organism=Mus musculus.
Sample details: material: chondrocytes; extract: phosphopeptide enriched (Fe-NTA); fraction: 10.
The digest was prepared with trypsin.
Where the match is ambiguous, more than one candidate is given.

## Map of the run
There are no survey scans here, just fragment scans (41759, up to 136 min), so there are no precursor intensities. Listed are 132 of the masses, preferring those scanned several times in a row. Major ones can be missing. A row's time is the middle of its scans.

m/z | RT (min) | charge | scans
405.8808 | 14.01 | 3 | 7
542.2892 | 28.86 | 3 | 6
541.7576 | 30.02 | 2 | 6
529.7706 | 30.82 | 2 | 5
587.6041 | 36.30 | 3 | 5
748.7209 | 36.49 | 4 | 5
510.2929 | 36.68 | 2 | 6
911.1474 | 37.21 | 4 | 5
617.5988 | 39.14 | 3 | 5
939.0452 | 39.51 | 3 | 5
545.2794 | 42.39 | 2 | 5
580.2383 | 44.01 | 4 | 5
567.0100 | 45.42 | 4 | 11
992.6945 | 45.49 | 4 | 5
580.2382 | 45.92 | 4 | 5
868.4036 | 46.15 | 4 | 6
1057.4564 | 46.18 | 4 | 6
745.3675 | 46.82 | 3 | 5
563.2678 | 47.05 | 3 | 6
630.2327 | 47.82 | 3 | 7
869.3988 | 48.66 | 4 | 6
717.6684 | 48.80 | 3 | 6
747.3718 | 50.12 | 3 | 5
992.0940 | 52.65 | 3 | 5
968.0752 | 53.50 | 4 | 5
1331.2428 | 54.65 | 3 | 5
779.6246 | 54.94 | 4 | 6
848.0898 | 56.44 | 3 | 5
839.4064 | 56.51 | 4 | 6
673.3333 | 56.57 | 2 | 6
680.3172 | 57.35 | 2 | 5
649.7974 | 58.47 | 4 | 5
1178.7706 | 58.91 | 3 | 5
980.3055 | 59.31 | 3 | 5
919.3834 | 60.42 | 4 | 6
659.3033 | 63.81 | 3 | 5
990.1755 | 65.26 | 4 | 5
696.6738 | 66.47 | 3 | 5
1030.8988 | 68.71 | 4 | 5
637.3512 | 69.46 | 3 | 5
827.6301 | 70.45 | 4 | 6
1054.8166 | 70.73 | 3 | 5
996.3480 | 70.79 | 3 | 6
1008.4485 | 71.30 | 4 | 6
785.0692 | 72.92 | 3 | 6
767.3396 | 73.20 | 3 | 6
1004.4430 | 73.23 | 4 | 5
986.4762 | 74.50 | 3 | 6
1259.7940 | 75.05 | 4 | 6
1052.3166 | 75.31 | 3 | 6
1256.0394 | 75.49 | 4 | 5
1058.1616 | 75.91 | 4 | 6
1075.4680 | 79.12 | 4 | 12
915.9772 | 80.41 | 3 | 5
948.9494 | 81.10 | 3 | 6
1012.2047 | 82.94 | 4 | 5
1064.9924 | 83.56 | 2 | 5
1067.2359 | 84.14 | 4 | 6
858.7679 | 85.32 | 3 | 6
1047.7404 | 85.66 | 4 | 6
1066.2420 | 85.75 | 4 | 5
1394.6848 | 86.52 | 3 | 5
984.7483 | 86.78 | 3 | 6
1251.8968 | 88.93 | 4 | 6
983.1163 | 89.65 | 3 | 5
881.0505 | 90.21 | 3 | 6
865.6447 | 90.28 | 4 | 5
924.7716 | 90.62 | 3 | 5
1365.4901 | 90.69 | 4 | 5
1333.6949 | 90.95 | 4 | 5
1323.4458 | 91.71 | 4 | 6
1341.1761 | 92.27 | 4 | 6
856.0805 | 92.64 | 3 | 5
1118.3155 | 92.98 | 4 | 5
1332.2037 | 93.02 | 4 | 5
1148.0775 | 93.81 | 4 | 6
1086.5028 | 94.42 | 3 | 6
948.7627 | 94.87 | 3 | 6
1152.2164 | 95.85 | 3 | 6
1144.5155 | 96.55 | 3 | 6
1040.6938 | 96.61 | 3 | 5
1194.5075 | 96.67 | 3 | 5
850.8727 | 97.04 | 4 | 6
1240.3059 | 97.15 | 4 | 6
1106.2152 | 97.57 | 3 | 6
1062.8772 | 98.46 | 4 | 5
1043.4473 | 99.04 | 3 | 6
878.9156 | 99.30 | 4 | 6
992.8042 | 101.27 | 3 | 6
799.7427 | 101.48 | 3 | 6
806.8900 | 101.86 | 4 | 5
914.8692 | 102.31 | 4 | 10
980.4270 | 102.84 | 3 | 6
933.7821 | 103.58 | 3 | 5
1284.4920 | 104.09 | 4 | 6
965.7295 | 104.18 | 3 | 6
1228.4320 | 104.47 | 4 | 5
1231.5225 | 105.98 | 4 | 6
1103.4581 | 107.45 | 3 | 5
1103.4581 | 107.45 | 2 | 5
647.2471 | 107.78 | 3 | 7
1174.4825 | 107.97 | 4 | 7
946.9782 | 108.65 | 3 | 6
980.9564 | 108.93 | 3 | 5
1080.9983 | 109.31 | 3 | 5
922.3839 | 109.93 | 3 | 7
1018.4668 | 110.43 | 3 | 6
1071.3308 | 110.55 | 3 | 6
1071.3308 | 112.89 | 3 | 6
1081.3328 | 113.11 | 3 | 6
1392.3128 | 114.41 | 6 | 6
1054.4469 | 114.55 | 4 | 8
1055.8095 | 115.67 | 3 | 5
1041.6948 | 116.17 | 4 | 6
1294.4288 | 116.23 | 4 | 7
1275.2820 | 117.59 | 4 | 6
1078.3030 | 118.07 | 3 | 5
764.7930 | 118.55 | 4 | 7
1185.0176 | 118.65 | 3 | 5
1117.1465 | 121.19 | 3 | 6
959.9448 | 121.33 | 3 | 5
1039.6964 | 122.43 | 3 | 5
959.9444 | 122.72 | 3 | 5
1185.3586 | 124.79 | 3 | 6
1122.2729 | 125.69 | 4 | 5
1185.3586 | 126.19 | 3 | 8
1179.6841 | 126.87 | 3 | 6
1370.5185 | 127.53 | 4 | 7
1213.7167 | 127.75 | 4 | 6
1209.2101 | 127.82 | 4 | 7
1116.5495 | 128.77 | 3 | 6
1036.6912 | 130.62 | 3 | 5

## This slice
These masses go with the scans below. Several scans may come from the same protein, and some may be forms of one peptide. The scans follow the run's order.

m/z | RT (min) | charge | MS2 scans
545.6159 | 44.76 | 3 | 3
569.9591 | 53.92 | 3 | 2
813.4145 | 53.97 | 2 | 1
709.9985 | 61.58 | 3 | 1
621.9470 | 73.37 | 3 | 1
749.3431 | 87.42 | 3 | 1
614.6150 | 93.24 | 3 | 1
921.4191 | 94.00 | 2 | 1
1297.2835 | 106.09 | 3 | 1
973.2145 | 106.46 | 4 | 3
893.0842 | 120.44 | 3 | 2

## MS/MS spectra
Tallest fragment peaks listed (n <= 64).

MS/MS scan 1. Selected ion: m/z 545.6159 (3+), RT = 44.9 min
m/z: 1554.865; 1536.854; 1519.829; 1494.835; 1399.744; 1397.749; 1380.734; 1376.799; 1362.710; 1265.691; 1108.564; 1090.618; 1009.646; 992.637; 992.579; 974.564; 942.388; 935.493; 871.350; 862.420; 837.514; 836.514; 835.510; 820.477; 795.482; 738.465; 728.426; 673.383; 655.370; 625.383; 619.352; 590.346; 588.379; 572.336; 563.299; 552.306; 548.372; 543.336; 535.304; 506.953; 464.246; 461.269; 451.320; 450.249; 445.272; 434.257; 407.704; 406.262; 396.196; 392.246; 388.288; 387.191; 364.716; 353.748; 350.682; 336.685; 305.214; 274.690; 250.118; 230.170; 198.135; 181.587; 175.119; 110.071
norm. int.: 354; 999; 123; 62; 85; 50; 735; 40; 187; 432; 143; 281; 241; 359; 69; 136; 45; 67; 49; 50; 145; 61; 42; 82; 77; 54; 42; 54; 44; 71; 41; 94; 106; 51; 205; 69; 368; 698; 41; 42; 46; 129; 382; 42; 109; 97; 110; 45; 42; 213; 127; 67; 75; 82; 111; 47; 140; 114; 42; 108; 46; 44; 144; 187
ID: (tmtpro)-EEHGGLIRS(ph)PR
Assignment confidence: almost certain, 99%
Competing matches: none
Interpreted peaks: 175.119 y1, 434.257 b1, 563.299 b2, 350.682 b3++, 407.704 b5++, 464.246 b6++, 974.564 y9-H3PO4, 552.306 y10-H3PO4++, 1265.691 b9-H3PO4, 406.262 a1, 535.304 a2, 110.071 immonium H, 305.214 cleaved tag

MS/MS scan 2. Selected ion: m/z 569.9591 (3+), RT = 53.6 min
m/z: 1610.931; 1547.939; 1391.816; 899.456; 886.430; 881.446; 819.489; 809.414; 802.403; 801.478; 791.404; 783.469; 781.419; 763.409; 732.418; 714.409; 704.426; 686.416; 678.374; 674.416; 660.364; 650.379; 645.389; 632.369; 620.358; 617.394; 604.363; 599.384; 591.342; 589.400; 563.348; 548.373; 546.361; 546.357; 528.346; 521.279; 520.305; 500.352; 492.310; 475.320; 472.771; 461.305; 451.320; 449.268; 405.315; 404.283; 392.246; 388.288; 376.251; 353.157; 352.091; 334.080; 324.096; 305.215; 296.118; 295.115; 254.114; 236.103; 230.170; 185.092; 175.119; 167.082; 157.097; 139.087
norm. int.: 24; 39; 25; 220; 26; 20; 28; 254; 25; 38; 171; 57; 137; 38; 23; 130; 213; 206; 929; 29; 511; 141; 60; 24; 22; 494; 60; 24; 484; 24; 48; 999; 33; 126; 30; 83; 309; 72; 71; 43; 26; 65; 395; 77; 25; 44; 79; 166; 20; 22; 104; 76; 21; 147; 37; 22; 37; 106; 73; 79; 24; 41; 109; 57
ID: (tmtpro)-SGAASMPSS(ph)PK(tmtpro)
Assignment confidence: almost certain, 98%
Competing matches: none
Interpreted peaks: 451.320 y1, 548.373 y2, 802.403 y4, 899.456 y5, 392.246 b1, 449.268 b2, 520.305 b3, 591.342 b4, 678.374 b5, 809.414 b6, 617.394 y3-H3PO4, 704.426 y4-H3PO4, 801.478 y5-H3PO4, 881.446 y5-H2O, 660.364 b5-H2O, 791.404 b6-H2O, 492.310 a3, 563.348 a4, 650.379 a5, 781.419 a6, 157.097 internal-PS-CO, 167.082 internal-PS-H2O, 185.092 internal-PS, 334.080 internal-PSS(ph)-H2O, 352.091 internal-PSS(ph), 305.215 cleaved tag

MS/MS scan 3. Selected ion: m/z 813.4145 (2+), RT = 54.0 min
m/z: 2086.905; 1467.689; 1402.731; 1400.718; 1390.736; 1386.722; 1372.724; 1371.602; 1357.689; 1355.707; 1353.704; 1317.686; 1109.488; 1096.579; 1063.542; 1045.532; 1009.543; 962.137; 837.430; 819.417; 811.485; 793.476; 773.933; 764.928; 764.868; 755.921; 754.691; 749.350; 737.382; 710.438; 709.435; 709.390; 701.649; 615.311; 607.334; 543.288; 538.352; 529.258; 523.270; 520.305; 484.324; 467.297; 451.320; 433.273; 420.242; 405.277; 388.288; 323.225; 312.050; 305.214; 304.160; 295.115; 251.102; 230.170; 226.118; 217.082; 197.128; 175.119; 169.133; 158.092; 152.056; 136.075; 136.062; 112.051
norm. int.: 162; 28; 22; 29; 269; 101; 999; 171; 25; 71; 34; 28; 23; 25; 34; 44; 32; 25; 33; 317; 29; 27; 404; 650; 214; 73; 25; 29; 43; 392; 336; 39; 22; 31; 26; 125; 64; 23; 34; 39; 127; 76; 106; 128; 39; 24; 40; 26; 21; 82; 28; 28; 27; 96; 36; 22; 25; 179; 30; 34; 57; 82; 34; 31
ID: (tmtpro)-QSSET(ph)PQPVLR
Assignment confidence: almost certain, 98%
Competing matches: none
Interpreted peaks: 175.119 y1, 484.324 y4, 709.435 y6, 433.273 b1, 520.305 b2, 607.334 b3, 158.092 y1-NH3, 467.297 y4-NH3, 819.417 b5-H3PO4, 405.277 a1, 305.214 cleaved tag

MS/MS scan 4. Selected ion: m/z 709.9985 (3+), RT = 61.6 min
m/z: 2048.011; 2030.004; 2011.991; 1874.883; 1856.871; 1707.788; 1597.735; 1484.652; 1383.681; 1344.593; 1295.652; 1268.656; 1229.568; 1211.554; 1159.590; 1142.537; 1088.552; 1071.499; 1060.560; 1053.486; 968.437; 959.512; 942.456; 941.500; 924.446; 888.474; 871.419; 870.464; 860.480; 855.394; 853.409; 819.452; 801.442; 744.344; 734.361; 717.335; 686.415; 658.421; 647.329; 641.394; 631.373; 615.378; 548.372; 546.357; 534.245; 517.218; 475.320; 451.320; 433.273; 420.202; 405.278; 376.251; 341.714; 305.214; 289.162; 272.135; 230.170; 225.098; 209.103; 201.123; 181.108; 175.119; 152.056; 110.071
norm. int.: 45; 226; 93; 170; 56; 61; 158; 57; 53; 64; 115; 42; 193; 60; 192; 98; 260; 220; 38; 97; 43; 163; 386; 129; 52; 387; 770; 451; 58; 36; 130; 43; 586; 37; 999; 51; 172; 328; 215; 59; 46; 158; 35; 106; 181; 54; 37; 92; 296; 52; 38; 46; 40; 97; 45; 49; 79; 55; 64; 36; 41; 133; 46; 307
ID: (tmtpro)-QLS(ph)ADSAEAHSLNMNR
Assignment confidence: almost certain, 99%
Competing matches: none
Interpreted peaks: 175.119 y1, 289.162 y2, 420.202 y3, 534.245 y4, 647.329 y5, 734.361 y6, 871.419 y7, 942.456 y8, 1071.499 y9, 1142.537 y10, 1229.568 y11, 1344.593 y12, 433.273 b1, 546.357 b2, 272.135 y2-NH3, 517.218 y4-NH3, 717.335 y6-NH3, 853.409 y7-H2O, 924.446 y8-H2O, 1053.486 y9-H2O, 1211.554 y11-H2O, 1484.652 y14-H3PO4, 1597.735 y15-H3PO4, 615.378 b3-H3PO4, 686.415 b4-H3PO4, 801.442 b5-H3PO4, 888.474 b6-H3PO4, 968.437 b6-H2O, 959.512 b7-H3PO4, 1088.552 b8-H3PO4, 1159.590 b9-H3PO4, 1383.681 b11-H3PO4, 405.278 a1, 181.108 internal-AH-CO, 201.123 internal-SL, 209.103 internal-AH, 225.098 internal-HS, 110.071 immonium H, 305.214 cleaved tag

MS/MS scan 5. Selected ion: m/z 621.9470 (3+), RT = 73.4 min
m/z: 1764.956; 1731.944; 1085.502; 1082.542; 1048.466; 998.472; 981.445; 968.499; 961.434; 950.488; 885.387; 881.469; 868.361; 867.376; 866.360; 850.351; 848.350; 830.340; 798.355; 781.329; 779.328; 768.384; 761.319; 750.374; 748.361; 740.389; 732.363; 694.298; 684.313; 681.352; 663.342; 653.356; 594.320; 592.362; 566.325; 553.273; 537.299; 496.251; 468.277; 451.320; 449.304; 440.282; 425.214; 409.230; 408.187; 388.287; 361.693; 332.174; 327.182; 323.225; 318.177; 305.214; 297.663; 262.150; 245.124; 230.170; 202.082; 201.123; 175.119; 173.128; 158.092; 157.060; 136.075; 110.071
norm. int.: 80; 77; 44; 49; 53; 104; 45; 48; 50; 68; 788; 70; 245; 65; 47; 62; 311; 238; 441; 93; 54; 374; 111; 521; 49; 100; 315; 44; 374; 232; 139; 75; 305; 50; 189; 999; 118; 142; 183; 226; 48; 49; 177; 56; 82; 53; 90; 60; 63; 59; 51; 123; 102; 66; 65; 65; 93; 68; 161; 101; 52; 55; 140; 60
ID: (tmtpro)-YS(ph)GSSLSNMGAYSR
Assignment confidence: almost certain, 99%
Competing matches: none
Interpreted peaks: 175.119 y1, 262.150 y2, 425.214 y3, 496.251 y4, 553.273 y5, 684.313 y6, 798.355 y7, 885.387 y8, 998.472 y9, 1085.502 y10, 468.277 b1, 779.328 b4, 866.360 b5, 158.092 y1-NH3, 245.124 y2-NH3, 408.187 y3-NH3, 781.329 y7-NH3, 867.376 y8-H2O, 868.361 y8-NH3, 981.445 y9-NH3, 537.299 b2-H3PO4, 594.320 b3-H3PO4, 681.352 b4-H3PO4, 761.319 b4-H2O, 768.384 b5-H3PO4, 848.350 b5-H2O, 881.469 b6-H3PO4, 961.434 b6-H2O, 968.499 b7-H3PO4, 1048.466 b7-H2O, 1082.542 b8-H3PO4, 440.282 a1, 173.128 internal-SL-CO, 201.123 internal-SL, 202.082 internal-SN, 136.075 immonium Y, 305.214 cleaved tag

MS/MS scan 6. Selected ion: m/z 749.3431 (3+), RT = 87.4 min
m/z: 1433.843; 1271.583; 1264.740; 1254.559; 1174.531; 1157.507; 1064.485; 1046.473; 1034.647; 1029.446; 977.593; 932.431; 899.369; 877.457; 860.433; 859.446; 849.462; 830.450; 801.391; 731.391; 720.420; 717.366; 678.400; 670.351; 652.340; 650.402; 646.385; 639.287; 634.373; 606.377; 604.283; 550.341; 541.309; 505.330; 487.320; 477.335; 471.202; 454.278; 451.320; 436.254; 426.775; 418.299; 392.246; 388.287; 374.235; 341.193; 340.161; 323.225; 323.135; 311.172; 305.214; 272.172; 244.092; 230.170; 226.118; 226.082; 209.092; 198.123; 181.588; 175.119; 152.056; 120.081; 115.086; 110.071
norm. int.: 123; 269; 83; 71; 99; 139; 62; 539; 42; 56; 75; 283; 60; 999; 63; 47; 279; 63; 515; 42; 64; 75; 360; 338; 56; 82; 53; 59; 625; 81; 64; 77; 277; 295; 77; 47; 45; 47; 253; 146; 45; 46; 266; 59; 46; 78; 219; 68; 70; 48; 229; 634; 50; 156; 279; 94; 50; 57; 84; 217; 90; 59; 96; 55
ID: (tmtpro)-SLENEPQNMMESLS(ph)PR
Assignment confidence: almost certain, 99%
Competing matches: none
Interpreted peaks: 175.119 y1, 272.172 y2, 639.287 y5, 899.369 y7, 392.246 b1, 505.330 b2, 634.373 b3, 877.457 b5, 341.193 y3-H3PO4, 454.278 y4-H3PO4, 541.309 y5-H3PO4, 670.351 y6-H3PO4, 801.391 y7-H3PO4, 932.431 y8-H3PO4, 1046.473 y9-H3PO4, 1174.531 y10-H3PO4, 1271.583 y11-H3PO4, 487.320 b2-H2O, 731.391 b4-NH3, 859.446 b5-H2O, 860.433 b5-NH3, 477.335 a2, 606.377 a3, 849.462 a5, 198.123 internal-PQ-CO, 226.082 internal-EN-H2O, 226.118 internal-PQ, 244.092 internal-EN, 340.161 internal-PQN, 471.202 internal-PQNM, 305.214 cleaved tag

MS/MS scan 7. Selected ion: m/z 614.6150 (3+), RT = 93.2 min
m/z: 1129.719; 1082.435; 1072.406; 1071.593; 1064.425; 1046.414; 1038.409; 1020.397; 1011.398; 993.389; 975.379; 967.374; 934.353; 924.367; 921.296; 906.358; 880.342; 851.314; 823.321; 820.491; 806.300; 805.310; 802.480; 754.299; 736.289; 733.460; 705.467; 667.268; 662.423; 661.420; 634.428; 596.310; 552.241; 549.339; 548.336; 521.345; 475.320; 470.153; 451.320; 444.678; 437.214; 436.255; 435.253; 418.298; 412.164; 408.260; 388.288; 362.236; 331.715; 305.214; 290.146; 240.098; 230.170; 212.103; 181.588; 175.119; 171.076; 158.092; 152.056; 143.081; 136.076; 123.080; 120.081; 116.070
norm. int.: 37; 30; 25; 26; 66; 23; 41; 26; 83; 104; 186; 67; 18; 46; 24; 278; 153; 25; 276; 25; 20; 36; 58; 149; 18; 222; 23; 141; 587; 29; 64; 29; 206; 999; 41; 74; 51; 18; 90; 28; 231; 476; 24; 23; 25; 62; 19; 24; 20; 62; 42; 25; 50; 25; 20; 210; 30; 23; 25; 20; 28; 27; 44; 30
ID: (tmtpro)-MLLASTS(ph)SDDFDR
Assignment confidence: highly likely, 90%
Competing matches: (tmtpro)-MLLASTSS(ph)DDFDR, less likely, 5%
Interpreted peaks for the first candidate: 175.119 y1, 290.146 y2, 437.214 y3, 552.241 y4, 667.268 y5, 754.299 y6, 921.296 y7, 436.255 b1, 549.339 b2, 662.423 b3, 733.460 b4, 820.491 b5, 158.092 y1-NH3, 736.289 y6-H2O, 823.321 y7-H3PO4, 412.164 y7-H3PO4++, 924.367 y8-H3PO4, 1011.398 y9-H3PO4, 1082.435 y10-H3PO4, 802.480 b5-H2O, 408.260 a1, 521.345 a2, 634.428 a3, 705.467 a4, 120.081 immonium F, 305.214 cleaved tag

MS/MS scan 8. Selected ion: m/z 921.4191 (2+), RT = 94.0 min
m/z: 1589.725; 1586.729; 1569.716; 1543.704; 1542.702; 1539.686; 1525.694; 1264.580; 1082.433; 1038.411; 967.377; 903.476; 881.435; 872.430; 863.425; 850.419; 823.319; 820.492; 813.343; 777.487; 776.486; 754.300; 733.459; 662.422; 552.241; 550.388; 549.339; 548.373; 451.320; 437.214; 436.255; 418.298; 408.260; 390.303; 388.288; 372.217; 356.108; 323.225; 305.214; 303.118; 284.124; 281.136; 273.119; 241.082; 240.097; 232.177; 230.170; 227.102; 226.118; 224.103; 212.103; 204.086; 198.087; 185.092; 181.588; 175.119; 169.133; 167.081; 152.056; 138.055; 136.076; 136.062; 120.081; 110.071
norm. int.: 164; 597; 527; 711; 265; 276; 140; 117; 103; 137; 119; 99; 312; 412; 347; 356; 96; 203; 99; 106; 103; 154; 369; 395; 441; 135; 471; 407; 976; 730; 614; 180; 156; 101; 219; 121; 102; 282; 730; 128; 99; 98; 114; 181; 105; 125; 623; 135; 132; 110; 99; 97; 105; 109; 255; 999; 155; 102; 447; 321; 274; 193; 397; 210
The same neutral mass as scan 7, in a different charge state. The peaks in common include that scan's b2, b3, b4, b5, y1, y3, y4 and y6.
ID: (tmtpro)-MLLASTS(ph)SDDFDR
Assignment confidence: highly likely, 85%
Competing matches: (tmtpro)-MLLAST(ph)SSDDFDR, less likely, 10%
Interpreted peaks for the first candidate: 175.119 y1, 437.214 y3, 552.241 y4, 754.300 y6, 436.255 b1, 549.339 b2, 662.422 b3, 733.459 b4, 820.492 b5, 273.119 y2-NH3, 823.319 y7-H3PO4, 1082.433 y10-H3PO4, 408.260 a1, 872.430 precursor-H3PO4++, 120.081 immonium F, 305.214 cleaved tag

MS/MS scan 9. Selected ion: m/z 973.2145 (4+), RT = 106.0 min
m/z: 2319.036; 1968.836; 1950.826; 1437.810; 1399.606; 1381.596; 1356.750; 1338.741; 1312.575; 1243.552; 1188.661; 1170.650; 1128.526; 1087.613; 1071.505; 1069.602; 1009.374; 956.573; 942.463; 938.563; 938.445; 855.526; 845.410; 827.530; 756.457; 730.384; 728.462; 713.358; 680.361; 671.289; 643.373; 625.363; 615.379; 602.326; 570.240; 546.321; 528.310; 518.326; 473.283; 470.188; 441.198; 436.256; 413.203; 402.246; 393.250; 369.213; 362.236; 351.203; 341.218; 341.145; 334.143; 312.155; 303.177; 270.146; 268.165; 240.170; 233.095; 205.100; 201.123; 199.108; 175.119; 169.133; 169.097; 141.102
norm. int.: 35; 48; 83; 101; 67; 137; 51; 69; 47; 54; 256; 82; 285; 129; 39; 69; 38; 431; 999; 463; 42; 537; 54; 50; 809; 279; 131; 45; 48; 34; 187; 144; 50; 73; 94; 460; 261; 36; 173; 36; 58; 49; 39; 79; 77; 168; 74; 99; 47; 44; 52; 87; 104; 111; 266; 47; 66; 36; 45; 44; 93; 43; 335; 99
ID: (tmtpro)-GPSPLVTMTPAVPAVTPVDEESS(ph)DGEPDQEAVQR
Assignment confidence: highly likely, 85%
Competing matches: (tmtpro)-GPSPLVTMTPAVPAVTPVDEES(ph)SDGEPDQEAVQR, less likely, 10%
Interpreted peaks for the first candidate: 175.119 y1, 303.177 y2, 402.246 y3, 473.283 y4, 602.326 y5, 730.384 y6, 845.410 y7, 942.463 y8, 1071.505 y9, 1128.526 y10, 1243.552 y11, 362.236 b1, 546.321 b3, 643.373 b4, 756.457 b5, 855.526 b6, 956.573 b7, 1087.613 b8, 1188.661 b9, 1356.750 b11, 713.358 y6-NH3, 1312.575 y12-H3PO4, 1399.606 y13-H3PO4, 1968.836 y18-H3PO4, 528.310 b3-H2O, 625.363 b4-H2O, 938.563 b7-H2O, 1069.602 b8-H2O, 1170.650 b9-H2O, 1338.741 b11-H2O, 1437.810 b12-H2O, 518.326 a3, 615.379 a4, 728.462 a5, 827.530 a6, 141.102 internal-PA-CO, 169.097 internal-PA, 199.108 internal-TP, 201.123 internal-VT, 205.100 internal-TM-CO, 233.095 internal-TM, 268.165 internal-PAV, 270.146 internal-TPA, 312.155 internal-PVD, 334.143 internal-TMT, 341.145 internal-PDQ, 369.213 internal-TPAV, 413.203 internal-TPVD, 436.256 internal-PAVPA, 441.198 internal-PVDE, 470.188 internal-EPDQ, 570.240 internal-PVDEE

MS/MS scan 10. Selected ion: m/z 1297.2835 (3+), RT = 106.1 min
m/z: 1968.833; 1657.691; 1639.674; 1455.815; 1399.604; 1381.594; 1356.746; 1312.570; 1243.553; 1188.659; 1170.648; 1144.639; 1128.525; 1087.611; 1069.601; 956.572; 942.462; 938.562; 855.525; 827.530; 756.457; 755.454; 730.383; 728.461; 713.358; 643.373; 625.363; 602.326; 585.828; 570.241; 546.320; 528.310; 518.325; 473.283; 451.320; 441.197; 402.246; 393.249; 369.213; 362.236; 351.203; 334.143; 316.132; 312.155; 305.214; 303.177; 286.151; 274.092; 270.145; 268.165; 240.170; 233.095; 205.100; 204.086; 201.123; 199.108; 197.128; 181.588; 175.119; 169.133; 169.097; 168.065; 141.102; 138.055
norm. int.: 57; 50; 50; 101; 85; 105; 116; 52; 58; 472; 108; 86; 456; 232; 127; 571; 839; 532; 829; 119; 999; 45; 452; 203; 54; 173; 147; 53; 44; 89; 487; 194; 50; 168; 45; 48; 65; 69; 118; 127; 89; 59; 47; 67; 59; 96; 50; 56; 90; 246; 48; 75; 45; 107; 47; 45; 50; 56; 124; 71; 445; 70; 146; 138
Same neutral mass as scan 9, at another charge and at about the same time. Shared peaks include scan 9's y2, y3, y4, y5, y6, y8, y10 and y11.
ID: (tmtpro)-GPSPLVTMTPAVPAVTPVDEESS(ph)DGEPDQEAVQR
Assignment confidence: more likely than not, 80%
Competing matches: (tmtpro)-GPSPLVTMTPAVPAVTPVDEES(ph)SDGEPDQEAVQR, less likely, 20%
Interpreted peaks for the first candidate: 175.119 y1, 303.177 y2, 402.246 y3, 473.283 y4, 602.326 y5, 730.383 y6, 942.462 y8, 1128.525 y10, 1243.553 y11, 362.236 b1, 546.320 b3, 643.373 b4, 756.457 b5, 855.525 b6, 956.572 b7, 1087.611 b8, 1188.659 b9, 1356.746 b11, 1455.815 b12, 286.151 y2-NH3, 713.358 y6-NH3, 1312.570 y12-H3PO4, 1399.604 y13-H3PO4, 1657.691 y15-H3PO4, 1968.833 y18-H3PO4, 528.310 b3-H2O, 625.363 b4-H2O, 938.562 b7-H2O, 1069.601 b8-H2O, 1170.648 b9-H2O, 518.325 a3, 728.461 a5, 827.530 a6, 141.102 internal-PA-CO, 169.097 internal-PA, 169.133 internal-VP-CO, 197.128 internal-VP, 199.108 internal-TP, 201.123 internal-VT, 205.100 internal-TM-CO, 233.095 internal-TM, 268.165 internal-PAV, 270.145 internal-TPA, 312.155 internal-PVD, 316.132 internal-TMT-H2O, 334.143 internal-TMT, 369.213 internal-TPAV, 441.197 internal-PVDE, 570.241 internal-PVDEE, 305.214 cleaved tag

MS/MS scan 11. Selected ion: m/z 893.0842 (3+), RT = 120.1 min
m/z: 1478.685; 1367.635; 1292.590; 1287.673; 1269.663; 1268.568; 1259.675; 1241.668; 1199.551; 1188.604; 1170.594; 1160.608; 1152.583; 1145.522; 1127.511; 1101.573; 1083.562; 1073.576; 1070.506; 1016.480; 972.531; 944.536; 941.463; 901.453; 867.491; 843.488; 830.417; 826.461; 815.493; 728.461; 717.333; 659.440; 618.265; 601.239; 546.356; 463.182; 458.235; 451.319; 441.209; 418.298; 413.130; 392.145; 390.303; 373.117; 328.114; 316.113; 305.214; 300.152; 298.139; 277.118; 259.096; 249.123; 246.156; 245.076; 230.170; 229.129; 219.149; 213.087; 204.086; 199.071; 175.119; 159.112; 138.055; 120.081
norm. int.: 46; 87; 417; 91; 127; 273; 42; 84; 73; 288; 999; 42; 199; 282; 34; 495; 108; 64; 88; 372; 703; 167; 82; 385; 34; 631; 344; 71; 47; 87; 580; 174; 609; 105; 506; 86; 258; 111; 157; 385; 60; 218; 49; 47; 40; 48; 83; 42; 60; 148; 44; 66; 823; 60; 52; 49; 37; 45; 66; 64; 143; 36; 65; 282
ID: (tmtpro)-LQLS(ph)DEESVFEDALVC(cam)PDAR
Assignment confidence: almost certain, 99%
Competing matches: none
Interpreted peaks: 175.119 y1, 246.156 y2, 458.235 y4, 618.265 y5, 717.333 y6, 830.417 y7, 901.453 y8, 1016.480 y9, 1145.522 y10, 1292.590 y11, 1478.685 y13, 418.298 b1, 546.356 b2, 659.440 b3, 941.463 b5, 1070.506 b6, 1199.551 b7, 229.129 y2-NH3, 441.209 y4-NH3, 601.239 y5-NH3, 1127.511 y10-H2O, 728.461 b4-H3PO4, 843.488 b5-H3PO4, 972.531 b6-H3PO4, 1101.573 b7-H3PO4, 1188.604 b8-H3PO4, 1268.568 b8-H2O, 1287.673 b9-H3PO4, 1367.635 b9-H2O, 390.303 a1, 213.087 internal-PD, 245.076 internal-DE, 249.123 internal-FE-CO, 277.118 internal-FE, 300.152 internal-DAL, 316.113 internal-EDA, 373.117 internal-C(cam)PD, 392.145 internal-FED, 463.182 internal-FEDA, 120.081 immonium F, 305.214 cleaved tag

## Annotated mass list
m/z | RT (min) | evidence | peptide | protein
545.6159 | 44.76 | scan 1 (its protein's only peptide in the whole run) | (tmtpro)-EEHGGLIRS(ph)PR | U2af2 (rests on one peptide)
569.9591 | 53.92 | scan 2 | (tmtpro)-SGAASMPSS(ph)PK(tmtpro) | Phldb2
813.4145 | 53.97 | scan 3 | (tmtpro)-QSSET(ph)PQPVLR | Phldb2
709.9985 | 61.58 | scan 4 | (tmtpro)-QLS(ph)ADSAEAHSLNMNR | Sik3
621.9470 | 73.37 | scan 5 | (tmtpro)-YS(ph)GSSLSNMGAYSR | Phldb2
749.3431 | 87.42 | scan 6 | (tmtpro)-SLENEPQNMMESLS(ph)PR | Phldb2
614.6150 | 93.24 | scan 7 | (tmtpro)-MLLASTS(ph)SDDFDR (site uncertain) | Phldb2
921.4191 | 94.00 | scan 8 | (tmtpro)-MLLASTS(ph)SDDFDR (site uncertain) | Phldb2
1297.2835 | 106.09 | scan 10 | (tmtpro)-GPSPLVTMTPAVPAVTPVDEESS(ph)DGEPDQEAVQR (site uncertain) | Sik3
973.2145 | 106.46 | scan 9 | (tmtpro)-GPSPLVTMTPAVPAVTPVDEESS(ph)DGEPDQEAVQR (site uncertain) | Sik3
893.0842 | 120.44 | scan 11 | (tmtpro)-LQLS(ph)DEESVFEDALVC(cam)PDAR | Phldb2

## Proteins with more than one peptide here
- Scans 2, 3, 5, 6, 7, 8 and 11: 6 peptides of Pleckstrin homology-like domain family B member 2 (Phldb2, Q8K1N2). These scans cover residues 26-41, 195-205, 240-253, 340-352, 396-406 and 483-502 of its 1249 residues.
- Scans 4, 9 and 10: 2 peptides of Serine/threonine-protein kinase SIK3 (Sik3, Q6P4S6). These scans cover residues 570-603 and 912-927 of its 1369 residues.